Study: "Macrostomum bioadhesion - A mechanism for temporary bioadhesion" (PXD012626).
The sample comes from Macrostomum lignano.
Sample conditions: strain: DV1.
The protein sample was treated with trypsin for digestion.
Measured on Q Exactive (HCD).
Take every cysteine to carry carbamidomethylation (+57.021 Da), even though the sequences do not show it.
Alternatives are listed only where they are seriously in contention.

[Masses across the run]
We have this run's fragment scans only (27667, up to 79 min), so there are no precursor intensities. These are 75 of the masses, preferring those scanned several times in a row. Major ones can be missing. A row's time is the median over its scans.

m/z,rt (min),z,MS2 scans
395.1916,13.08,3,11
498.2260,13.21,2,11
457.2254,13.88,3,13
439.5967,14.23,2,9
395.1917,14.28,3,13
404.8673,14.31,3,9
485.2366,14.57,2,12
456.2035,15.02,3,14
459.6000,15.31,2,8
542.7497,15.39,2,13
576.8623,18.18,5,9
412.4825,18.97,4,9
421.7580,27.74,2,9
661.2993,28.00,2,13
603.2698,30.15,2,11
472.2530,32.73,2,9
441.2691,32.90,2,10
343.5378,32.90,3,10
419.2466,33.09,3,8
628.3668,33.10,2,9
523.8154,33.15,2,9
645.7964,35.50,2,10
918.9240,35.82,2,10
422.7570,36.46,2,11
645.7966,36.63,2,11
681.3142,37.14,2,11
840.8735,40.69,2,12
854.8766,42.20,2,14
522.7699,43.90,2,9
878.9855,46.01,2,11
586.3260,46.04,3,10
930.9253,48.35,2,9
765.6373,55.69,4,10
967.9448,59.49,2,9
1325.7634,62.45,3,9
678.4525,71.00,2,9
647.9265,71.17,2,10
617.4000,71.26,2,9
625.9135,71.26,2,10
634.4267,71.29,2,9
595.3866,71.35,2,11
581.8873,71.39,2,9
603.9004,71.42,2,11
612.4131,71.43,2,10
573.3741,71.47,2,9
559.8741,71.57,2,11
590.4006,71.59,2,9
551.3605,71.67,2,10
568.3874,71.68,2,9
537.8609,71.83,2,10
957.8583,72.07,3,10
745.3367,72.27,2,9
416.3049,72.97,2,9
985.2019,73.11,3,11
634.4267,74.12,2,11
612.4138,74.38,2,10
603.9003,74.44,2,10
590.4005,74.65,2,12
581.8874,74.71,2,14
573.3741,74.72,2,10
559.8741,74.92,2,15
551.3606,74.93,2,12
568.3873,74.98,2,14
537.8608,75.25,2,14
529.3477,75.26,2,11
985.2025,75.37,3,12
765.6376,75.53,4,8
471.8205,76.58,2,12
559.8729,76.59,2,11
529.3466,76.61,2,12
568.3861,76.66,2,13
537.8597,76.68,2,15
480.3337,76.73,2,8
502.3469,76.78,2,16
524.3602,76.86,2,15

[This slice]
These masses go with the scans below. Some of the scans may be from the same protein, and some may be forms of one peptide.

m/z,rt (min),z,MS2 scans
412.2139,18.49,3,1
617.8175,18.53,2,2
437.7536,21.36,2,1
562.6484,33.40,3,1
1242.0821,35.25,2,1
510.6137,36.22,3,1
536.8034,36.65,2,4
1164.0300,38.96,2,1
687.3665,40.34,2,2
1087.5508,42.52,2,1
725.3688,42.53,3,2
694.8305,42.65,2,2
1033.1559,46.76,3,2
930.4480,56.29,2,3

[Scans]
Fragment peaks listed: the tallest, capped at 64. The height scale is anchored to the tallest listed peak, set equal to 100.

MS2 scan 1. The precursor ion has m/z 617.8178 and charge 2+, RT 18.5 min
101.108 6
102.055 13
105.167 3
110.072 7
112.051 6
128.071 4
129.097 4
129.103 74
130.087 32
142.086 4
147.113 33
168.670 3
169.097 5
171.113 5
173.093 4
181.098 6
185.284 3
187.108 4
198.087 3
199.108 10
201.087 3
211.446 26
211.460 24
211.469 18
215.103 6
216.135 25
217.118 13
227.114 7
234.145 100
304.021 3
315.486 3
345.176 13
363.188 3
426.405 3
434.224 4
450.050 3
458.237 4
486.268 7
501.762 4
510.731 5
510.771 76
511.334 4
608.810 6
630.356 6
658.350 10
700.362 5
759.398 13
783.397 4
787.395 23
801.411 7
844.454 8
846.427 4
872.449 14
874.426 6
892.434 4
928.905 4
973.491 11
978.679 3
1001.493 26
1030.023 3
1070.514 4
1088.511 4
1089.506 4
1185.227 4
Putative IDs:
* VDSRLETAESK, probability 99%
Fragment annotation:
  147.113 y1
  234.145 y2
  363.188 y3
  434.224 y4
  510.771 y9²⁺
  215.103 b2
  458.237 b4
  700.362 b6
  801.411 b7
  872.449 b8
  1001.493 b9
  129.103 y1-H2O
  130.087 y1-NH3
  216.135 y2-H2O
  217.118 y2-NH3
  345.176 y3-H2O
  501.762 y9-H2O²⁺
  783.397 b7-H2O
  1070.514 b10-H2O
  187.108 a2
  844.454 a8
  973.491 a9
  608.810 prec-H2O²⁺
  173.093 internal-TA
  201.087 internal-AE
  486.268 internal-SRLE
  101.108 immonium K
  102.055 immonium E

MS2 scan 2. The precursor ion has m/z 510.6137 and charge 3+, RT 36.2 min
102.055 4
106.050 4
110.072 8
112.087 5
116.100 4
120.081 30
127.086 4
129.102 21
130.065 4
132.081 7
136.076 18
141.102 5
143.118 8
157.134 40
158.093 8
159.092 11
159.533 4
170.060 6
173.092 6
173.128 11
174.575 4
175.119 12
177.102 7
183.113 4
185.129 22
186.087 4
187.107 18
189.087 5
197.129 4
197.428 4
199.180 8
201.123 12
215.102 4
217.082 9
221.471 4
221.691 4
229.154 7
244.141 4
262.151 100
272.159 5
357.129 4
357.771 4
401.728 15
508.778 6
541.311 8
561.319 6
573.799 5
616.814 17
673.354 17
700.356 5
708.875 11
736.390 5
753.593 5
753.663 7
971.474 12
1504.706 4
Putative IDs:
* LAISEVDLGRVDSR, probability 98%
Fragment annotation:
  175.119 y1
  262.151 y2
  401.728 y7²⁺
  508.778 y9²⁺
  616.814 y11²⁺
  673.354 y12²⁺
  708.875 y13²⁺
  185.129 b2
  158.093 y1-NH3
  244.141 y2-H2O
  700.356 y13-NH3²⁺
  157.134 a2
  173.128 internal-IS-CO
  183.113 internal-IS-H2O
  187.107 internal-VD-CO
  189.087 internal-SE-CO
  201.123 internal-IS
  215.102 internal-VD
  217.082 internal-SE
  272.159 internal-AIS
  102.055 immonium E
  112.087 immonium R-NH3

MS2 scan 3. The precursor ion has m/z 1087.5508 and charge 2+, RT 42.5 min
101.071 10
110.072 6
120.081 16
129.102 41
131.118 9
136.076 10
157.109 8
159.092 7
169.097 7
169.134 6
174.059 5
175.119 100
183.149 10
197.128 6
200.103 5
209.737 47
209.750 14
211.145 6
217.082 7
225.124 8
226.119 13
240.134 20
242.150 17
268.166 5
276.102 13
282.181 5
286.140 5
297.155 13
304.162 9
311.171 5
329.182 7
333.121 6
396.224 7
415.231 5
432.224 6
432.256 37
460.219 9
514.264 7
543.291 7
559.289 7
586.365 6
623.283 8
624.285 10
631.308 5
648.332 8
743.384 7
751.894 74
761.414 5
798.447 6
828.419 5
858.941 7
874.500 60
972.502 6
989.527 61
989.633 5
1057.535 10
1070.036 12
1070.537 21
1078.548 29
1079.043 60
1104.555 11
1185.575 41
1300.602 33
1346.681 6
Putative IDs:
* LQSEVDRLEDDLLSEKER, probability 99%
Fragment annotation:
  175.119 y1
  304.162 y2
  432.256 y3
  648.332 y5
  761.414 y6
  874.500 y7
  989.527 y8
  1104.555 y9
  1346.681 y11
  751.894 y12²⁺
  858.941 y14²⁺
  242.150 b2
  329.182 b3
  828.419 b7
  1185.575 b10
  1300.602 b11
  157.109 y1-H2O
  415.231 y3-NH3
  543.291 y4-H2O
  631.308 y5-NH3
  972.502 y8-NH3
  743.384 y12-NH3²⁺
  225.124 b2-NH3
  311.171 b3-H2O
  1078.548 prec-H2O²⁺
  1079.043 prec-NH3²⁺
  217.082 internal-SE
  514.264 internal-DRLE
  101.071 immonium Q

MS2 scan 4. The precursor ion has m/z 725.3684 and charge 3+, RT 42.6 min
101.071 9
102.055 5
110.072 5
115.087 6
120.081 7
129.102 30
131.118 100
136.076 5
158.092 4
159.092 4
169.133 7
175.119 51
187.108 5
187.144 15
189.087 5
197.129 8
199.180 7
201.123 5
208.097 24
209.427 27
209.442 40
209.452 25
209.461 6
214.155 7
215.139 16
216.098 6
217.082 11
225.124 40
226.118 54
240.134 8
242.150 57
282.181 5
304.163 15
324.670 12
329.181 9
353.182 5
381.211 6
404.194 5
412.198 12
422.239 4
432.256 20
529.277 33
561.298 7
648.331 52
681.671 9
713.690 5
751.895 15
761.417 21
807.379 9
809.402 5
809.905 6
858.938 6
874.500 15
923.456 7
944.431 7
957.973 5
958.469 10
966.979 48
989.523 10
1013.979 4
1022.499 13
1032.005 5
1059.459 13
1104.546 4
Same neutral mass as scan 3, in a different charge state and at about the same time. Shared peaks include scan 3's y3, y5, y6, y7, y8, y9, y12²⁺ and y14²⁺.
Putative IDs:
* LQSEVDRLEDDLLSEKER, probability 99%
Fragment annotation:
  175.119 y1
  304.163 y2
  432.256 y3
  561.298 y4
  648.331 y5
  324.670 y5²⁺
  761.417 y6
  381.211 y6²⁺
  874.500 y7
  989.523 y8
  1104.546 y9
  751.895 y12²⁺
  809.402 y13²⁺
  858.938 y14²⁺
  923.456 y15²⁺
  966.979 y16²⁺
  242.150 b2
  329.181 b3
  158.092 y1-NH3
  957.973 y16-H2O²⁺
  958.469 y16-NH3²⁺
  1022.499 y17-NH3²⁺
  225.124 b2-NH3
  214.155 a2
  189.087 internal-SE-CO
  201.123 internal-LS
  216.098 internal-QS
  217.082 internal-SE
  101.071 immonium Q
  102.055 immonium E
  809.905 y13²⁺ 13C

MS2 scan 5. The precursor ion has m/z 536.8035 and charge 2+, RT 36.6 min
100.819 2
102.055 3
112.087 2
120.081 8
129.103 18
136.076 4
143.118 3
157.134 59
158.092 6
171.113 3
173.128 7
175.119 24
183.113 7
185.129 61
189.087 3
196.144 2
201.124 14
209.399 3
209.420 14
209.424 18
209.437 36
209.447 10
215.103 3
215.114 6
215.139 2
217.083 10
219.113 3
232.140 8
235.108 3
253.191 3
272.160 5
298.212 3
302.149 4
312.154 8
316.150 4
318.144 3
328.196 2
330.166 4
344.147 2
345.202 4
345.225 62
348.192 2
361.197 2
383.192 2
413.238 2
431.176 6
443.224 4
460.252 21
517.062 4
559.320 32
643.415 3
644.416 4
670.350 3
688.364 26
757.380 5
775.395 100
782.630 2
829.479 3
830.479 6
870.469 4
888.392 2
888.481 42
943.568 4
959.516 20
Putative IDs:
* LAISEVDLGR, probability 99%
Fragment annotation:
  175.119 y1
  232.140 y2
  345.225 y3
  460.252 y4
  559.320 y5
  688.364 y6
  775.395 y7
  888.481 y8
  959.516 y9
  185.129 b2
  298.212 b3
  158.092 y1-NH3
  215.114 y2-NH3
  328.196 y3-NH3
  443.224 y4-NH3
  670.350 y6-H2O
  757.380 y7-H2O
  870.469 y8-H2O
  157.134 a2
  143.118 internal-LG-CO
  171.113 internal-LG
  173.128 internal-IS-CO
  183.113 internal-IS-H2O
  189.087 internal-SE-CO
  201.124 internal-IS
  215.103 internal-VD
  217.083 internal-SE
  272.160 internal-AIS
  312.154 internal-ISE-H2O
  316.150 internal-SEV
  330.166 internal-ISE
  344.147 internal-EVD
  431.176 internal-SEVD
  102.055 immonium E
  112.087 immonium R-NH3

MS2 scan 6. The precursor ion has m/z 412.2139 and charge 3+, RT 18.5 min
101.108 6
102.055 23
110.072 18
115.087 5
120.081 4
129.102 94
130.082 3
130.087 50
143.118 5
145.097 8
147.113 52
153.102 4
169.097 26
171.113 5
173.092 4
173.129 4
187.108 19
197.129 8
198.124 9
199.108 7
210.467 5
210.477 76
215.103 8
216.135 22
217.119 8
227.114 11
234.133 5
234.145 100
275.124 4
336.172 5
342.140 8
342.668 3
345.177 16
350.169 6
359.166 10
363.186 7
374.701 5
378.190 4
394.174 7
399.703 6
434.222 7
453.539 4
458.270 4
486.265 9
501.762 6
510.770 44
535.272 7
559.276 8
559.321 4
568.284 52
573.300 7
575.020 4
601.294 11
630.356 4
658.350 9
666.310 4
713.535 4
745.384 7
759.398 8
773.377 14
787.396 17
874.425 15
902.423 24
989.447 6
The same neutral mass as scan 1, in a different charge state and at about the same time. Shared peaks include scan 1's b2, y1, y2, y3, y4 and y9²⁺.
Putative IDs:
* VDSRLETAESK, probability 99%
Fragment annotation:
  147.113 y1
  234.145 y2
  363.186 y3
  434.222 y4
  535.272 y5
  510.770 y9²⁺
  568.284 y10²⁺
  215.103 b2
  129.102 y1-H2O
  130.087 y1-NH3
  216.135 y2-H2O
  217.119 y2-NH3
  345.177 y3-H2O
  173.092 y3-H2O²⁺
  501.762 y9-H2O²⁺
  559.276 y10-H2O²⁺
  187.108 a2
  359.166 internal-DSR
  486.265 internal-SRLE
  101.108 immonium K
  102.055 immonium E

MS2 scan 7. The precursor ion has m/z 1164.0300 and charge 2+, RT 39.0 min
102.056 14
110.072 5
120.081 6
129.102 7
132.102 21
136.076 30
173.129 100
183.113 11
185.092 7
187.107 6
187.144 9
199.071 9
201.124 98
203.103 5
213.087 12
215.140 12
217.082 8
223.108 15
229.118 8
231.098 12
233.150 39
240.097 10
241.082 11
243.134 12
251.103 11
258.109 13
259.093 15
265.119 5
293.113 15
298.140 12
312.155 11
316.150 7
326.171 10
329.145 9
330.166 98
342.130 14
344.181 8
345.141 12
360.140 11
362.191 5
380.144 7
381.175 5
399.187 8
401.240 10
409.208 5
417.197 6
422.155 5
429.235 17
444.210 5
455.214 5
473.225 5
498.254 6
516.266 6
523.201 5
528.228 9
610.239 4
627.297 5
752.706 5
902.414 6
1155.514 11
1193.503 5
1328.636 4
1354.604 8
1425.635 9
Putative IDs:
* SLEVSEQEAAQREESYEETI, probability 99%
Fragment annotation:
  132.102 y1
  233.150 y2
  362.191 y3
  1155.514 y9
  1354.604 y11
  1425.635 y12
  201.124 b2
  330.166 b3
  429.235 b4
  516.266 b5
  902.414 b8
  1328.636 b12
  215.140 y2-H2O
  344.181 y3-H2O
  473.225 y4-H2O
  183.113 b2-H2O
  312.155 b3-H2O
  498.254 b5-H2O
  627.297 b6-H2O
  173.129 a2
  401.240 a4
  187.107 internal-VS
  199.071 internal-SE-H2O
  203.103 internal-ET-CO
  213.087 internal-ET-H2O
  217.082 internal-SE
  223.108 internal-SY-CO
  229.118 internal-EV
  231.098 internal-ET
  240.097 internal-EQ-H2O
  241.082 internal-EE-H2O
  243.134 internal-LE
  251.103 internal-SY
  258.109 internal-EQ
  259.093 internal-EE
  265.119 internal-YE-CO
  293.113 internal-YE
  298.140 internal-EVS-H2O
  316.150 internal-EVS
  329.145 internal-QEA
  342.130 internal-EET-H2O
  345.141 internal-SEQ
  360.140 internal-EET
  380.144 internal-ESY
  422.155 internal-YEE
  444.210 internal-VSEQ
  523.201 internal-YEET
  102.056 immonium E
  136.076 immonium Y

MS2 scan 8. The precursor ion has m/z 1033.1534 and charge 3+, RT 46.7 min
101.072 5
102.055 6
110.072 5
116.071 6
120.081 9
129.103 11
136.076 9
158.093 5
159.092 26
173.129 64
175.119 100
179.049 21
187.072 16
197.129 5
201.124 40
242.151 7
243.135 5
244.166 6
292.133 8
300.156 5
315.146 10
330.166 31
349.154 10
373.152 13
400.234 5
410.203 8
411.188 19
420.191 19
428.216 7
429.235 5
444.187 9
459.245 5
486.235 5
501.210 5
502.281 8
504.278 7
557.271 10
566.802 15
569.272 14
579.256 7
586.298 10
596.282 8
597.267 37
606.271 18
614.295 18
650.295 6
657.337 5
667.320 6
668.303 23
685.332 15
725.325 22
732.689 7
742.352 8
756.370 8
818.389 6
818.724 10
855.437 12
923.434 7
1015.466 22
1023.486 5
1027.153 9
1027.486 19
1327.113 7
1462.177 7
Against scan 7, this peptide measures about 770.39 Da heavier. Recurring here: scan 7's b2, b3 and b4.
Putative IDs:
* SLEVSEQEAAQREESYEETIRELTDR, probability 90%
Fragment annotation:
  175.119 y1
  504.278 y4
  502.281 y8²⁺
  566.802 y9²⁺
  756.370 y12²⁺
  1027.486 y16²⁺
  923.434 y23³⁺
  201.124 b2
  330.166 b3
  429.235 b4
  1462.177 b25²⁺
  158.093 y1-NH3
  173.129 a2
  1027.153 prec-H2O³⁺
  101.072 immonium Q
  102.055 immonium E
  136.076 immonium Y

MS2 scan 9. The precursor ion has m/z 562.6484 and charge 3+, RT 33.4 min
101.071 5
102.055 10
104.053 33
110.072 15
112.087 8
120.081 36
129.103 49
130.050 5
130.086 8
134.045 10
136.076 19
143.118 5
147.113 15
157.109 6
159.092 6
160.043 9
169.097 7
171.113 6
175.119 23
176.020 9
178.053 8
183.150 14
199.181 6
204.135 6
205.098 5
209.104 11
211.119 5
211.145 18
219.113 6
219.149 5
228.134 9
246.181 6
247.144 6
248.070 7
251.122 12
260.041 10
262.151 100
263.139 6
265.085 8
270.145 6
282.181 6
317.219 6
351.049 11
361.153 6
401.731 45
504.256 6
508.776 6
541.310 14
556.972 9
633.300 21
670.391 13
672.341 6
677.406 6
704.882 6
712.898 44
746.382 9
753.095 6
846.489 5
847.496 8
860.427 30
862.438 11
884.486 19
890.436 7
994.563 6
Relative to scan 2, this peptide measures about 156.10 Da heavier. Shared peaks include scan 2's y1, y2, y7²⁺ and y9²⁺.
Putative IDs:
* RLAISEVDLGRVDSR, probability 90%
Fragment annotation:
  175.119 y1
  262.151 y2
  401.731 y7²⁺
  508.776 y9²⁺
  670.391 b6
  884.486 b8
  712.898 b13²⁺
  157.109 y1-H2O
  672.341 y6-NH3
  219.149 b4-NH3²⁺
  556.972 prec-NH3³⁺
  102.055 immonium E
  112.087 immonium R-NH3

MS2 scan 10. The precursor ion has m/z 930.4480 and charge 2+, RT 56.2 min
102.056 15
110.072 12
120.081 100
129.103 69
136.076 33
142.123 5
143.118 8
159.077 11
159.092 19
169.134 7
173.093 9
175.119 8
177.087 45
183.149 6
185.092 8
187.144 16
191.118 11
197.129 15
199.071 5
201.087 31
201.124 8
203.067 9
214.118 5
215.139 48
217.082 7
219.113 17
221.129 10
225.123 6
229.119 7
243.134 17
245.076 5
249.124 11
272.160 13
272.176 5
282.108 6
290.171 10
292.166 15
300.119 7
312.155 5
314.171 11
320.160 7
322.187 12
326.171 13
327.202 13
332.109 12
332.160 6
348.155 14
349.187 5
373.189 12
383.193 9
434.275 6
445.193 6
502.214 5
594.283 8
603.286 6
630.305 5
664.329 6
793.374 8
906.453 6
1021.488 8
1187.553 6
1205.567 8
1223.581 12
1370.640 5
Putative IDs:
* YKGISDELDTTFAELTG, probability 99%
Fragment annotation:
  177.087 y2
  290.171 y3
  292.166 b2
  349.187 b3
  664.329 b6
  793.374 b7
  906.453 b8
  1021.488 b9
  1223.581 b11
  1370.640 b12
  159.077 y2-H2O
  272.160 y3-H2O
  332.160 b3-NH3
  1205.567 b11-H2O
  603.286 b11-H2O²⁺
  314.171 internal-AEL
  320.160 internal-TFA
  332.109 internal-SDE
  348.155 internal-FAE
  445.193 internal-ISDE
  102.056 immonium E
  120.081 immonium F
  136.076 immonium Y

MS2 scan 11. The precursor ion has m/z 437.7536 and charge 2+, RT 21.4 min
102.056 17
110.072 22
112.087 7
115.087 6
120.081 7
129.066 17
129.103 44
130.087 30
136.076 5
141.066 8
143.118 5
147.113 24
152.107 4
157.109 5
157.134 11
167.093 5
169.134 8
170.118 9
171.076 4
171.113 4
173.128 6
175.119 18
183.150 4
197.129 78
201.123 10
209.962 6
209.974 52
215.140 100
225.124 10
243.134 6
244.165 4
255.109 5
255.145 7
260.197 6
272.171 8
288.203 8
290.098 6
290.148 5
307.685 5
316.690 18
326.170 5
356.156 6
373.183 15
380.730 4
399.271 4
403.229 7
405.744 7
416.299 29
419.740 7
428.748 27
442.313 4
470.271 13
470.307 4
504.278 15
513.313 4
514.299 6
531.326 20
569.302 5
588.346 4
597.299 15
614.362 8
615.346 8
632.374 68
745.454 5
Putative IDs:
* ELTDRLK, probability 98%
Fragment annotation:
  147.113 y1
  260.197 y2
  416.299 y3
  531.326 y4
  632.374 y5
  316.690 y5²⁺
  745.454 y6
  243.134 b2
  129.103 y1-H2O
  130.087 y1-NH3
  399.271 y3-NH3
  513.313 y4-H2O
  514.299 y4-NH3
  614.362 y5-H2O
  615.346 y5-NH3
  307.685 y5-H2O²⁺
  225.124 b2-H2O
  326.170 b3-H2O
  597.299 b5-H2O
  102.056 a1
  215.140 a2
  428.748 prec-H2O²⁺
  373.183 internal-TDR
  112.087 immonium R-NH3

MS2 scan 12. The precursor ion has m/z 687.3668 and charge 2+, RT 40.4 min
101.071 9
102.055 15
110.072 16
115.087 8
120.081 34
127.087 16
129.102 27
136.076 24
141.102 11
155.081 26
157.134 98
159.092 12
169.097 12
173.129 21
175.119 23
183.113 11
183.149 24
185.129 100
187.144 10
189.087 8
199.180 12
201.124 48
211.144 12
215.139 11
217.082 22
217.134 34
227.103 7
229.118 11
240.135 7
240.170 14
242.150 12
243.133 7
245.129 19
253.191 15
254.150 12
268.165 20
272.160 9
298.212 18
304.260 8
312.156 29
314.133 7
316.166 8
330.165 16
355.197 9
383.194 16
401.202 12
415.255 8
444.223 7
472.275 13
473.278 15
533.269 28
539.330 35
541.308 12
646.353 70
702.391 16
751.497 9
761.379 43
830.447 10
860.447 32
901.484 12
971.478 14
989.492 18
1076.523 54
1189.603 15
Against scan 5, the neutral mass is about 301.13 Da heavier. The peaks in common include that scan's b2 and b3. Moved by the same mass: scan 5's y2 to 533.269 (y5 here), y3 to 646.353 (y6 here), y4 to 761.379 (y7 here), y5 to 860.447 (y8 here), y6 to 989.492 (y9 here).
Putative IDs:
* LAISEVDLGRVDS, probability 99%
Fragment annotation:
  533.269 y5
  646.353 y6
  761.379 y7
  860.447 y8
  989.492 y9
  1076.523 y10
  1189.603 y11
  185.129 b2
  298.212 b3
  971.478 y9-H2O
  157.134 a2
  254.150 internal-AIS-H2O
  272.160 internal-AIS
  312.156 internal-ISE-H2O
  330.165 internal-ISE
  401.202 internal-AISE
  102.055 immonium E

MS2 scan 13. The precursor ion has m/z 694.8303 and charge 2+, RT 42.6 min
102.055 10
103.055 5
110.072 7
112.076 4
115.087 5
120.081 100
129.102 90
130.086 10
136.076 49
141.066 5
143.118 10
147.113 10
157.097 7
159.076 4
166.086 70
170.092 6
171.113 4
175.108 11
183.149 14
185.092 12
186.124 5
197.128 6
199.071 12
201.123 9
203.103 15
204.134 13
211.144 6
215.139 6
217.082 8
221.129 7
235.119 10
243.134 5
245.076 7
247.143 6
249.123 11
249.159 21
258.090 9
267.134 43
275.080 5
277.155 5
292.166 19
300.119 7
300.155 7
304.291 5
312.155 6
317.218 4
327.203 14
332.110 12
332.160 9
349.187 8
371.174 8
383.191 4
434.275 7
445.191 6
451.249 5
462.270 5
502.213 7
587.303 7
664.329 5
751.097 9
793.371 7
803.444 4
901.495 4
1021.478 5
Relative to scan 10, this peptide measures about 471.24 Da lighter. The peaks in common include scan 10's b2, b3, b6, b7 and b9.
Putative IDs:
* YKGISDELDTTF, probability 99%
Fragment annotation:
  166.086 y1
  267.134 y2
  292.166 b2
  349.187 b3
  462.270 b4
  664.329 b6
  793.371 b7
  1021.478 b9
  249.123 y2-H2O
  332.160 b3-NH3
  434.275 a4
  143.118 internal-GI-CO
  171.113 internal-GI
  175.108 internal-TT-CO
  185.092 internal-TT-H2O
  186.124 internal-KG
  199.071 internal-DT-H2O
  201.123 internal-IS
  203.103 internal-TT
  215.139 internal-EL-CO
  217.082 internal-DT
  243.134 internal-EL
  245.076 internal-DE
  332.110 internal-SDE
  445.191 internal-ISDE
  102.055 immonium E
  120.081 immonium F
  136.076 immonium Y

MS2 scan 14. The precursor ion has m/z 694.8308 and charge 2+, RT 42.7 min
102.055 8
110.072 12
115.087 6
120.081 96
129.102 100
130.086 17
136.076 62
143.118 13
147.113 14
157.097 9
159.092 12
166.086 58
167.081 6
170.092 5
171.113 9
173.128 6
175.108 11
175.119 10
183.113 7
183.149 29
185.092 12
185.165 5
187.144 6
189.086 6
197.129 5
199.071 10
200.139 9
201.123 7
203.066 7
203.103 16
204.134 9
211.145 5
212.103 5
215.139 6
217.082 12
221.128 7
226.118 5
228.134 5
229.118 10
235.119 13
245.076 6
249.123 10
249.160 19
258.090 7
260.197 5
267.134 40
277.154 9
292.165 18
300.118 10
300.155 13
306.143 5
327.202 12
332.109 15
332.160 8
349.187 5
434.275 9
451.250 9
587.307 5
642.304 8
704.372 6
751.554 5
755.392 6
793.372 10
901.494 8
Same precursor as scan 13 and at about the same time. Shared peaks include scan 13's b2, b3, b7, y1 and y2.
Putative IDs:
* YKGISDELDTTF, probability 60%
Fragment annotation:
  166.086 y1
  267.134 y2
  292.165 b2
  349.187 b3
  793.372 b7
  249.123 y2-H2O
  332.160 b3-NH3
  332.109 internal-SDE
  102.055 immonium E
  120.081 immonium F
  136.076 immonium Y

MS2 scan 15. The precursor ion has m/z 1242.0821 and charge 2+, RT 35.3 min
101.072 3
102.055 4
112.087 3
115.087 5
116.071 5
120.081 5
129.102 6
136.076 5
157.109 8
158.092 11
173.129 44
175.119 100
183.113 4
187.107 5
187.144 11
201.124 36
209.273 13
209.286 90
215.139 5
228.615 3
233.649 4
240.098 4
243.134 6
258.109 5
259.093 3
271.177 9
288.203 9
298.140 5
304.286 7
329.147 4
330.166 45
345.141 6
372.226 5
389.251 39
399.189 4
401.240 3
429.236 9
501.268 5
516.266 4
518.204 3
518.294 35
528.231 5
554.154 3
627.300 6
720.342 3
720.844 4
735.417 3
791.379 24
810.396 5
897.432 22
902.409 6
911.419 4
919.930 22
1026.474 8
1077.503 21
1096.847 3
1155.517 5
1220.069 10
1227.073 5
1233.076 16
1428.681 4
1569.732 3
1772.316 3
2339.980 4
Compared with scan 7, this peptide measures about 156.10 Da heavier. Shared peaks include scan 7's b2, b3, b4, b5 and b8. Moved by the same mass: that scan's y1 to 288.203 (y2 here), y2 to 389.251 (y3 here), y3 to 518.294 (y4 here).
Putative IDs:
* SLEVSEQEAAQREESYEETIR, probability 99%
Fragment annotation:
  175.119 y1
  288.203 y2
  389.251 y3
  518.294 y4
  810.396 y6
  897.432 y7
  1026.474 y8
  1155.517 y9
  720.342 y11²⁺
  791.379 y13²⁺
  919.930 y15²⁺
  1077.503 y18²⁺
  201.124 b2
  330.166 b3
  429.236 b4
  516.266 b5
  902.409 b8
  157.109 y1-H2O
  158.092 y1-NH3
  271.177 y2-NH3
  372.226 y3-NH3
  501.268 y4-NH3
  911.419 y15-NH3²⁺
  183.113 b2-H2O
  627.300 b6-H2O
  173.129 a2
  401.240 a4
  1233.076 prec-H2O²⁺
  187.107 internal-VS
  187.144 internal-TI-CO
  215.139 internal-TI
  240.098 internal-EQ-H2O
  243.134 internal-LE
  258.109 internal-EQ
  259.093 internal-EE
  329.147 internal-QEA
  345.141 internal-SEQ
  101.072 immonium Q
  102.055 immonium E
  112.087 immonium R-NH3
  136.076 immonium Y
  720.844 y11²⁺ 13C

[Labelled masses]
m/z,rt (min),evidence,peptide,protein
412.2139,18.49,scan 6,VDSRLETAESK,Tropomyosin (A0A267H1L2)
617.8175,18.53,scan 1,VDSRLETAESK,Tropomyosin (A0A267H1L2)
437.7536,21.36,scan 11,ELTDRLK,Tropomyosin (A0A267H1L2)
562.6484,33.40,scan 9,RLAISEVDLGRVDSR,Tropomyosin (A0A267H1L2)
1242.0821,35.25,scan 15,SLEVSEQEAAQREESYEETIR,Tropomyosin (A0A267H1L2)
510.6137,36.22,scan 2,LAISEVDLGRVDSR,Tropomyosin (A0A267H1L2)
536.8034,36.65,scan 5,LAISEVDLGR,Tropomyosin (A0A267H1L2)
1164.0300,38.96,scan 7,SLEVSEQEAAQREESYEETI,Tropomyosin (A0A267H1L2)
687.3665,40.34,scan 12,LAISEVDLGRVDS,Tropomyosin (A0A267H1L2)
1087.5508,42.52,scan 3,LQSEVDRLEDDLLSEKER,Tropomyosin (A0A267H1L2)
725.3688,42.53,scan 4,LQSEVDRLEDDLLSEKER,Tropomyosin (A0A267H1L2)
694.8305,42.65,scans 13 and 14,YKGISDELDTTF,Tropomyosin (A0A267H1L2)
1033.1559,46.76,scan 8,SLEVSEQEAAQREESYEETIRELTDR,Tropomyosin (A0A267H1L2)
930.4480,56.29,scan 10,YKGISDELDTTFAELTG,Tropomyosin (A0A267H1L2)

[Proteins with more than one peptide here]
- Scans 1, 2, 3, 4, 5, 6, 7, 8, 9, 10, 11, 12, 13 and 15: 12 peptides of Tropomyosin (BOX15_Mlig018936g2, A0A267H1L2). These scans cover residues 224-245, 262-289 and 305-339 of its 340 residues. Scan 14 may belong here too.